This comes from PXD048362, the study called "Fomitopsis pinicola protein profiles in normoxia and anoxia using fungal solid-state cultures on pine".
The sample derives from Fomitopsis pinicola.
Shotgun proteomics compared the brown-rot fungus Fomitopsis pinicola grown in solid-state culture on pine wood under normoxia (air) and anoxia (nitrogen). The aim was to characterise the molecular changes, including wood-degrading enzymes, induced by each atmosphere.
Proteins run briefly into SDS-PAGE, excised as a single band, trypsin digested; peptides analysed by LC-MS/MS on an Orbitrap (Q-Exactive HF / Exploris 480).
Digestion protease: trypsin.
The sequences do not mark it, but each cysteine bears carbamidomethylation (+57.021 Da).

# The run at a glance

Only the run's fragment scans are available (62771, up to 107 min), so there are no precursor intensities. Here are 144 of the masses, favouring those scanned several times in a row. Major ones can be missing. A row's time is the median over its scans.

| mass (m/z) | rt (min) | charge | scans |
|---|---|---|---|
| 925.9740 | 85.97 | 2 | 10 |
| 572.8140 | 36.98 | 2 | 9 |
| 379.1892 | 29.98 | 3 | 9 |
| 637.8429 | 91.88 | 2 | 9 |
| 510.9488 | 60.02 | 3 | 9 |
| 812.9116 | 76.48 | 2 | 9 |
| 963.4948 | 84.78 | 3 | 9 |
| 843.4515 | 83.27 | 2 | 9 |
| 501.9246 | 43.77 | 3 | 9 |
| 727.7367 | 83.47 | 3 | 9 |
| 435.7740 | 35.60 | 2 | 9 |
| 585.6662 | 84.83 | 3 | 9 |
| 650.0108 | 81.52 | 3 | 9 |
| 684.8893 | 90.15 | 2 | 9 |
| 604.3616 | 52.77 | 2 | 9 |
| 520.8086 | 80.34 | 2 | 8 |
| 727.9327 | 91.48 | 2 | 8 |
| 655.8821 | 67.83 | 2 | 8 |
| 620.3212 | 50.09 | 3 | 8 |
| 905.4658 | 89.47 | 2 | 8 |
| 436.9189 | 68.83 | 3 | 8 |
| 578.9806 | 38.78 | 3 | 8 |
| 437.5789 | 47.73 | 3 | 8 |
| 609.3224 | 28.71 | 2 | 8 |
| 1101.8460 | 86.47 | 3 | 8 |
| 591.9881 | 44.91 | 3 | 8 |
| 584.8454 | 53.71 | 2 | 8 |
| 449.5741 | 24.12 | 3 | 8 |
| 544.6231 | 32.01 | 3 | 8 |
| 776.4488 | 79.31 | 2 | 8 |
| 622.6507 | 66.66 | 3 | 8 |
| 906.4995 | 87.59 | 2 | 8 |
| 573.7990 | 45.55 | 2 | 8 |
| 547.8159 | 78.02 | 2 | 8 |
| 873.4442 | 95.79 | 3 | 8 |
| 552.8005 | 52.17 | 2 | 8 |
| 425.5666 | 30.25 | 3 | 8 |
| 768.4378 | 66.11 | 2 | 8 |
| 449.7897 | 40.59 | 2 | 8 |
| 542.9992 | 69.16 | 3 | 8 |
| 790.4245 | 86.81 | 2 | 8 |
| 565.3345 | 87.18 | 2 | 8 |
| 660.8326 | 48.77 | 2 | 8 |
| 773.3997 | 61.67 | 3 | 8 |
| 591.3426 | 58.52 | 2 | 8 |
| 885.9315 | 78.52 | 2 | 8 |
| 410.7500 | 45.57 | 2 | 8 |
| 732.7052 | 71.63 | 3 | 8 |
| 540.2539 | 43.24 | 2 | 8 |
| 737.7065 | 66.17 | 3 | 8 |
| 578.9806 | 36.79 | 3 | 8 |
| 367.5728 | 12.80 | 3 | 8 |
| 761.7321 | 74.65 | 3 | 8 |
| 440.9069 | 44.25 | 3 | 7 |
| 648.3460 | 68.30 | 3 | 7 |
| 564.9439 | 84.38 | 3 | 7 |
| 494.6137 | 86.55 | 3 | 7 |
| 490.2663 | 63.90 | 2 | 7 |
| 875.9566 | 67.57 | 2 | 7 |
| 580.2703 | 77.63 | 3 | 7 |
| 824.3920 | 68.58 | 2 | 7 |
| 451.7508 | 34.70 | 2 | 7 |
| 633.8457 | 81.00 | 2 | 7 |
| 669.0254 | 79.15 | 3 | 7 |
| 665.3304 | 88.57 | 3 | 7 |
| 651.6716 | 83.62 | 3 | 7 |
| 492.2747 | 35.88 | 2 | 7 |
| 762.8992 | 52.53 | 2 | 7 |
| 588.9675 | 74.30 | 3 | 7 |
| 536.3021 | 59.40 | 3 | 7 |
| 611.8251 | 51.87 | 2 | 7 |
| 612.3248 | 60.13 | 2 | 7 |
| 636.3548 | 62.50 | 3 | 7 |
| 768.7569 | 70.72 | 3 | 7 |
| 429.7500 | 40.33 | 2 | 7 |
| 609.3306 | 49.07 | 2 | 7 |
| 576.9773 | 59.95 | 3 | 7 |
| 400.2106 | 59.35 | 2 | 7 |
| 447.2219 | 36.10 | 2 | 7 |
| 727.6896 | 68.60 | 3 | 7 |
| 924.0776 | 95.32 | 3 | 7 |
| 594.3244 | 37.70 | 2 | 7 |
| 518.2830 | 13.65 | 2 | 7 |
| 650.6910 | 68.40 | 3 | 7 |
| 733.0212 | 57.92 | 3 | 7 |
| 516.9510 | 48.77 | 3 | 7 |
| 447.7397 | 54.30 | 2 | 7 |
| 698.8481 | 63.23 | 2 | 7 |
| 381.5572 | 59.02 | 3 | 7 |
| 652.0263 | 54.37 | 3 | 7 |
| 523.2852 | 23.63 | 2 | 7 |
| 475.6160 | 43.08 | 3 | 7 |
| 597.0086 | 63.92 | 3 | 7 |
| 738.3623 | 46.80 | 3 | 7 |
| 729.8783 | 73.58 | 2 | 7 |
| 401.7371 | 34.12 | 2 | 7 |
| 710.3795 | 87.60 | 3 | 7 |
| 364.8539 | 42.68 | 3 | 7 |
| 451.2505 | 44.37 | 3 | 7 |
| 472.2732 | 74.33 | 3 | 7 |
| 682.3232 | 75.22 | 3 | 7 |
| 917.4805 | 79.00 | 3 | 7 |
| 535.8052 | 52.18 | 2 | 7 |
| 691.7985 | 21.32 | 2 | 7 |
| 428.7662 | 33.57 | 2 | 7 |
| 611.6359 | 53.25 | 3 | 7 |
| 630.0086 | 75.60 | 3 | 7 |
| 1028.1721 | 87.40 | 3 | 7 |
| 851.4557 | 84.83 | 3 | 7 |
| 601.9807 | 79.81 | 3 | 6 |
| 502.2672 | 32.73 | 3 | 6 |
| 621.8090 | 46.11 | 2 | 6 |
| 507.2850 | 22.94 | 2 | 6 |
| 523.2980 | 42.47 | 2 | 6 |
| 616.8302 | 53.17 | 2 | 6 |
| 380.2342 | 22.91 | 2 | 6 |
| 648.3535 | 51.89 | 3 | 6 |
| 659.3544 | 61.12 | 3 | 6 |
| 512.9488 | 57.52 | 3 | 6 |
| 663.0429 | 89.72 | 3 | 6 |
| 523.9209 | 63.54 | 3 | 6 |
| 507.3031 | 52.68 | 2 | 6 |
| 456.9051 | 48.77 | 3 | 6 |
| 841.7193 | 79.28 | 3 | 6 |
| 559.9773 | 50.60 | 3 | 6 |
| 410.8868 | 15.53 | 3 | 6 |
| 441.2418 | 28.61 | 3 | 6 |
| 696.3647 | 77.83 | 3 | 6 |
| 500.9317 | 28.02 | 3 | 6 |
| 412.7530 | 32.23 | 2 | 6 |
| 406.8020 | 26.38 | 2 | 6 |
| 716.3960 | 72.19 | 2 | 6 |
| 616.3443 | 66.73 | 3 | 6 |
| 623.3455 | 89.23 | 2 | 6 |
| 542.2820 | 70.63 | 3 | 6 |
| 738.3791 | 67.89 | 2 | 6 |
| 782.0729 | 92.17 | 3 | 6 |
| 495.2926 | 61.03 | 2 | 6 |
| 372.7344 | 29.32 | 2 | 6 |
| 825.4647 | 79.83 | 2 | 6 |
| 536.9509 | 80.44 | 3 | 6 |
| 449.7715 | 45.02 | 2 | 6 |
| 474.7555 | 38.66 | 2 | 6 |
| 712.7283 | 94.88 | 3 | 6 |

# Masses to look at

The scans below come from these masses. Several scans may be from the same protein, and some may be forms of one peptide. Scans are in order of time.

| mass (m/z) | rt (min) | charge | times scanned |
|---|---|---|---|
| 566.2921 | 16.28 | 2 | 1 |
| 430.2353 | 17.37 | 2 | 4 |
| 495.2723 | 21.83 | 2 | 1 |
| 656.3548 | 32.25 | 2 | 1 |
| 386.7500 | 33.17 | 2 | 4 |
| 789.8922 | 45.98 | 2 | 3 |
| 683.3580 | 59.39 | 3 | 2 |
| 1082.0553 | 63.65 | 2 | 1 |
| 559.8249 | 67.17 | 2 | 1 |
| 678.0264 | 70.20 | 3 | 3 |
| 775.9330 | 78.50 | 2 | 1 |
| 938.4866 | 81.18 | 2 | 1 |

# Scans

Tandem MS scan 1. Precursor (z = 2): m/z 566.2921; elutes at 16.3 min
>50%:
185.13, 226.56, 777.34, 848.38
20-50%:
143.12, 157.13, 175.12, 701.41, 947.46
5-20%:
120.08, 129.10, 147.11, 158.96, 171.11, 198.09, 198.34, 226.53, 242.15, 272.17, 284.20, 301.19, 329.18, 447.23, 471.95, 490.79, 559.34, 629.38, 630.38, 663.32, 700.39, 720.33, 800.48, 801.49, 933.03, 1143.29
Best hit: ALVAGGSEASNR
How sure: confident
Next best: none in contention
Protein: Pre-mRNA-splicing factor CEF1 (FOMPIDRAFT_1160973, S8FK14, Fomitopsis schrenkii)
Peak annotations:
internal VA-CO	143.12
a_2	157.13
internal VA	171.11
y_1	175.12
b_2	185.13
b_3	284.20
y_4	447.23
y_6	663.32
y_7	720.33
y_8	777.34
y_9	848.38
y_10	947.46

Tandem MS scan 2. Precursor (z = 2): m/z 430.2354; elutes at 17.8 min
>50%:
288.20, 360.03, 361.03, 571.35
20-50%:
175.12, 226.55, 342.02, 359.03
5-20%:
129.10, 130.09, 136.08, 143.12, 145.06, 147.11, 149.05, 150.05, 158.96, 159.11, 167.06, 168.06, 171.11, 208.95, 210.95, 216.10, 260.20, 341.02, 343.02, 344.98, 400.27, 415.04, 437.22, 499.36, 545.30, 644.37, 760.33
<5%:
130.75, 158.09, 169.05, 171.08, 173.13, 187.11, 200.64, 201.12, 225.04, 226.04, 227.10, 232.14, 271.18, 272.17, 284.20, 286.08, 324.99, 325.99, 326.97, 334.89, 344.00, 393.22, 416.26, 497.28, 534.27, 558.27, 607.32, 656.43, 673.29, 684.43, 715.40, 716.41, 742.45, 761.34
Best hit: SGAVEQLR
How sure: confident
Next best: none in contention
Protein: SRP54-type proteins GTP-binding domain-containing protein (FOMPIDRAFT_1154568, S8ELF9, Fomitopsis schrenkii)
Peak annotations:
b_2	145.06
y_1-NH3	158.09
y_1	175.12
b_3	216.10
y_2-NH3	271.18
y_2	288.20
y_3	416.26
y_4	545.30
y_5	644.37
y_6	715.40

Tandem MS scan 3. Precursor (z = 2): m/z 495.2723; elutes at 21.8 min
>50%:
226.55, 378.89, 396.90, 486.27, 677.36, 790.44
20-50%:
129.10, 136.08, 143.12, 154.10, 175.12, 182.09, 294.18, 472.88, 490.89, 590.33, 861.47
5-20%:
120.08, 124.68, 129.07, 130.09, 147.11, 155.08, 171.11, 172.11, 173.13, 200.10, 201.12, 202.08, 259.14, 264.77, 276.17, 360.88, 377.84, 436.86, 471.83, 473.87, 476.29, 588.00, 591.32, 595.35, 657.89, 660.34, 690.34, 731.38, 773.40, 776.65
Best hit: QALSNSLTR
How sure: confident
Next best: none in contention
Protein: SRP54-type proteins GTP-binding domain-containing protein (FOMPIDRAFT_1154568, S8ELF9, Fomitopsis schrenkii)
Peak annotations:
a_2	172.11
y_1	175.12
b_2-H2O	182.09
b_2	200.10
y_2-NH3	259.14
y_2	276.17
y_4	476.29
parent-H2O++	486.27
y_5	590.33
y_6-NH3	660.34
y_6	677.36
y_7-NH3	773.40
y_7	790.44
y_8	861.47

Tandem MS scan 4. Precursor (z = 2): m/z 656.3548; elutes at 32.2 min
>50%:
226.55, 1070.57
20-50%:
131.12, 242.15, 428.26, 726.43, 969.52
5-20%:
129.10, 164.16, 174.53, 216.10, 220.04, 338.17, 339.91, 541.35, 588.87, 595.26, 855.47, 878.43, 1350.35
Best hit: LQTNENALGPVR
How sure: confident
Next best: none in contention
Protein: Pre-mRNA-splicing factor CEF1 (FOMPIDRAFT_1160973, S8FK14, Fomitopsis schrenkii)
Peak annotations:
internal TN	216.10
b_2	242.15
y_4	428.26
y_5	541.35
y_7	726.43
y_8	855.47
y_9	969.52
y_10	1070.57

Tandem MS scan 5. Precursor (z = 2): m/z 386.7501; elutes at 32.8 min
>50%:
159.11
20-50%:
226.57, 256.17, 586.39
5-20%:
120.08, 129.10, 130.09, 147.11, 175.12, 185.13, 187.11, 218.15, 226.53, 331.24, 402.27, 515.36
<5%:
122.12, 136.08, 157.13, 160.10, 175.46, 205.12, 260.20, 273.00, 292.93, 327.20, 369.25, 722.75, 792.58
Best hit: SVALALAK
How sure: fairly confident
Next best: none in contention
Protein: 39kDa subunit of Ndufa9, NADH ubiquinone oxidoreductase (DAEQUDRAFT_769269, A0A165LWC4, Daedalea quercina)
Peak annotations:
y_1-H2O	129.10
y_1-NH3	130.09
y_1	147.11
internal AL-CO	157.13
a_2	159.11
internal AL	185.13
b_2	187.11
y_2	218.15
internal ALA	256.17
y_3	331.24
internal ALAL	369.25
y_4	402.27
y_5	515.36
y_6	586.39

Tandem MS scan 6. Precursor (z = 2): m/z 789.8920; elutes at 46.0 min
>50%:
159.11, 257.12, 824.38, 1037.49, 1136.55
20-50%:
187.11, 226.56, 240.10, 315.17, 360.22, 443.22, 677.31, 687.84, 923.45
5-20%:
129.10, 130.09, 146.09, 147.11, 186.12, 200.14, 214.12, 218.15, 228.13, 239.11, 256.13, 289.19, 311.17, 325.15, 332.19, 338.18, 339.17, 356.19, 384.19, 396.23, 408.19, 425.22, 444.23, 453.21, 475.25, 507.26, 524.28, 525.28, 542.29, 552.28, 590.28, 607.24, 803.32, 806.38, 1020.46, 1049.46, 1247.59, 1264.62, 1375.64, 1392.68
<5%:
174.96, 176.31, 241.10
Best hit: SVQQVNVFSDDAAAK
How sure: confident
Next best: none in contention
Protein: ClpP/crotonase (FOMPIDRAFT_1117410, S8ED20, Fomitopsis schrenkii)
Peak annotations:
y_1-H2O	129.10
y_1-NH3	130.09
y_1	147.11
a_2	159.11
internal VN-CO	186.12
b_2	187.11
y_2-H2O	200.14
internal VN	214.12
y_2	218.15
internal VQ	228.13
internal QQ	257.12
y_3	289.19
b_3	315.17
internal VQQ	356.19
y_4	360.22
b_4-H2O	425.22
b_4	443.22
y_5	475.25
b_5-H2O	524.28
b_5	542.29
y_6	590.28
y_7	677.31
y_13-H2O++	687.84
y_8	824.38
y_9	923.45
y_10-NH3	1020.46
y_10	1037.49
y_11	1136.55
y_12-NH3	1247.59
y_12	1264.62
y_13-NH3	1375.64
y_13	1392.68

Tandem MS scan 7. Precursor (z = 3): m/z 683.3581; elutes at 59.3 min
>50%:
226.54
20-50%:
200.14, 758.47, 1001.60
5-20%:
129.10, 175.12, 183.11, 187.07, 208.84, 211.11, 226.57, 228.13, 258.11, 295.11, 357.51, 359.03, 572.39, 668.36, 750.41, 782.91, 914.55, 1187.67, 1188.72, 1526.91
Best hit: QVGEAASAM[Oxidation]SVSGVWGVIKR
How sure: fairly confident
Next best: none in contention
Protein: ClpP/crotonase (FOMPIDRAFT_1117410, S8ED20, Fomitopsis schrenkii)
Peak annotations:
y_1	175.12
a_2	200.14
b_2-NH3	211.11
b_2	228.13
internal GEA	258.11
y_5	572.39
y_6	758.47
y_8	914.55
y_9	1001.60
y_11	1187.67

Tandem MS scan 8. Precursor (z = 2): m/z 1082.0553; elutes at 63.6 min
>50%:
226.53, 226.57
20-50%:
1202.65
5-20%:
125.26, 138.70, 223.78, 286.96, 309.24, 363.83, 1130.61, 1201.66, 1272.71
Best hit: SFTPAASQTAASSASPVNSLIR
How sure: tentative
Next best: none in contention
Protein: SRP54-type proteins GTP-binding domain-containing protein (FOMPIDRAFT_1154568, S8ELF9, Fomitopsis schrenkii), if the peptide is right
Peak annotations:
y_11	1130.61
y_12	1201.66
y_13	1272.71

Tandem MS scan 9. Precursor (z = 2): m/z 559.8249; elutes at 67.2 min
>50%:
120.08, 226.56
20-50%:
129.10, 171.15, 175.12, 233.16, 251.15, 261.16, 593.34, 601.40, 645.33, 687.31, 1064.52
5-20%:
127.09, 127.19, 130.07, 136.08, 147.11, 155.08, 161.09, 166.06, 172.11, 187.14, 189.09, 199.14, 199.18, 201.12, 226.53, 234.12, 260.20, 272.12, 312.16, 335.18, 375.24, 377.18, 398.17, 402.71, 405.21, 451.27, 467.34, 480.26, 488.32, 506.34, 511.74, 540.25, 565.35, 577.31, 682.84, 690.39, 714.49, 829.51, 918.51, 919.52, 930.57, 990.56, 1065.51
Best hit: TSTDLLLSIR
How sure: confident
Next best: none in contention
Protein: SRP54-type proteins GTP-binding domain-containing protein (FOMPIDRAFT_1154568, S8ELF9, Fomitopsis schrenkii)
Peak annotations:
a_2	161.09
y_1	175.12
b_2	189.09
b_3-H2O	272.12
y_3	375.24
y_4	488.32
y_5	601.40
y_6	714.49
y_7	829.51
y_8	930.57
Apparently also in the isolation window: IHISAAPGQDALFVIK, charge 3, m/z 560.65; its peaks: y_1 147.11, b_2 251.15, y_2 260.20, b_4 451.27, b_6 593.34, b_7 690.39, y_9 990.56

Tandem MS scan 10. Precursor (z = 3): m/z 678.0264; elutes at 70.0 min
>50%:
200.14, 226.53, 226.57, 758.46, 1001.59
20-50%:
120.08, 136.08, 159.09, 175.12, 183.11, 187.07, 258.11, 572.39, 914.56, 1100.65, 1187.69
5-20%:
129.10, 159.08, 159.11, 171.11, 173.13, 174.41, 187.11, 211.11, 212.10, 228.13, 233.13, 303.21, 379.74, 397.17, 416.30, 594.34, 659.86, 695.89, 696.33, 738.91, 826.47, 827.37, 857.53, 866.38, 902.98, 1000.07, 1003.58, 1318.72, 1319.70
Compared with scan 7, the neutral mass is about 16.00 Da lighter. The peaks in common include scan 7's b_2, y_1, y_5, y_6, y_8, y_9 and y_11.
Best hit: QVGEAASAMSVSGVWGVIKR
How sure: confident
Next best: none in contention
Protein: ClpP/crotonase (FOMPIDRAFT_1117410, S8ED20, Fomitopsis schrenkii)
Peak annotations:
internal AS	159.08
imm. W	159.09
internal SV-CO	159.11
y_1	175.12
internal GE	187.07
internal SV	187.11
a_2	200.14
b_2-NH3	211.11
b_2	228.13
internal GEA	258.11
y_2	303.21
y_6++	379.74
b_4-NH3	397.17
y_3	416.30
y_5	572.39
y_11++	594.34
y_12++	659.86
b_8-H2O	696.33
y_14++	738.91
y_6	758.46
b_9-H2O	827.37
y_7	857.53
y_18++	902.98
y_8	914.56
y_9	1001.59
y_10	1100.65
y_11	1187.69
y_12	1318.72

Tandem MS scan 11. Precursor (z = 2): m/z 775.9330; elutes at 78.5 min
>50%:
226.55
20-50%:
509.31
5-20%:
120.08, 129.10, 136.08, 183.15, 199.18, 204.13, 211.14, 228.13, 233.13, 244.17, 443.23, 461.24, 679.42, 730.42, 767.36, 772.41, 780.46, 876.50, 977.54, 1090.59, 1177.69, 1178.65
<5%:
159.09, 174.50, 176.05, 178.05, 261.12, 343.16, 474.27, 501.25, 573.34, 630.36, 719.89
Best hit: LPYSITFVGVNGVGK
How sure: confident
Next best: none in contention
Protein: SRP54-type proteins GTP-binding domain-containing protein (FOMPIDRAFT_1154568, S8ELF9, Fomitopsis schrenkii)
Peak annotations:
imm. F	120.08
y_1-H2O	129.10
imm. Y	136.08
a_2	183.15
y_2	204.13
b_2	211.14
b_4-H2O	443.23
b_4	461.24
y_5	474.27
y_6	573.34
y_7	630.36
y_9	876.50
y_10	977.54

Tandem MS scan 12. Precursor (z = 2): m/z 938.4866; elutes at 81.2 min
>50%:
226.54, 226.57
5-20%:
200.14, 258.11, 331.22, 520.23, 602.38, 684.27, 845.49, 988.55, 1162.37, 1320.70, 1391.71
Best hit: QVGEAASAMSVSGVWGVIK
How sure: tentative
Next best: none in contention
Protein: ClpP/crotonase (FOMPIDRAFT_1117410, S8ED20, Fomitopsis schrenkii), if the peptide is right
Peak annotations:
a_2	200.14
internal GEA	258.11
y_5	602.38
y_8	845.49
y_13	1320.70
y_14	1391.71

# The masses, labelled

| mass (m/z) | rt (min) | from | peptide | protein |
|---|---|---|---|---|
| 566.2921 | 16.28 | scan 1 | ALVAGGSEASNR | Pre-mRNA-splicing factor CEF1 (S8FK14) |
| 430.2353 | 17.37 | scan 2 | SGAVEQLR | SRP54-type proteins GTP-binding domain-containing protein (S8ELF9) |
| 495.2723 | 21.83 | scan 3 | QALSNSLTR | SRP54-type proteins GTP-binding domain-containing protein (S8ELF9) |
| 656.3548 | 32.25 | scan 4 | LQTNENALGPVR | Pre-mRNA-splicing factor CEF1 (S8FK14) |
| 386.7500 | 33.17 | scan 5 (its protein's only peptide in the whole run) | SVALALAK | 39kDa subunit of Ndufa9, NADH ubiquinone oxidoreductase (A0A165LWC4) (rests on one peptide) |
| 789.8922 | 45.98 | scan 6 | SVQQVNVFSDDAAAK | ClpP/crotonase (S8ED20) |
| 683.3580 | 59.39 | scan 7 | QVGEAASAM[Oxidation]SVSGVWGVIKR | ClpP/crotonase (S8ED20) |
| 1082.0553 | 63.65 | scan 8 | SFTPAASQTAASSASPVNSLIR (uncertain) | SRP54-type proteins GTP-binding domain-containing protein (S8ELF9), if the peptide is right |
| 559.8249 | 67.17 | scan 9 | TSTDLLLSIR | SRP54-type proteins GTP-binding domain-containing protein (S8ELF9) |
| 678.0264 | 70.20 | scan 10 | QVGEAASAMSVSGVWGVIKR | ClpP/crotonase (S8ED20) |
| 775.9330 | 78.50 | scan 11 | LPYSITFVGVNGVGK | SRP54-type proteins GTP-binding domain-containing protein (S8ELF9) |
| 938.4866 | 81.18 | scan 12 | QVGEAASAMSVSGVWGVIK (uncertain) | ClpP/crotonase (S8ED20), if the peptide is right |

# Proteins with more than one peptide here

- Scans 1 and 4: 2 peptides of Pre-mRNA-splicing factor CEF1 (FOMPIDRAFT_1160973, S8FK14, Fomitopsis schrenkii). These scans cover residues 341-352 and 765-776 of its 839 residues.
- Scans 2, 3, 9 and 11: 4 peptides of SRP54-type proteins GTP-binding domain-containing protein (FOMPIDRAFT_1154568, S8ELF9, Fomitopsis schrenkii). These scans cover residues 406-414, 420-429, 443-457 and 485-492 of its 666 residues. Scan 8 may belong here too.
- Scans 6, 7 and 10: 2 peptides of ClpP/crotonase (FOMPIDRAFT_1117410, S8ED20, Fomitopsis schrenkii). These scans cover residues 227-246 and 259-273 of its 276 residues. Scan 12 may belong here too.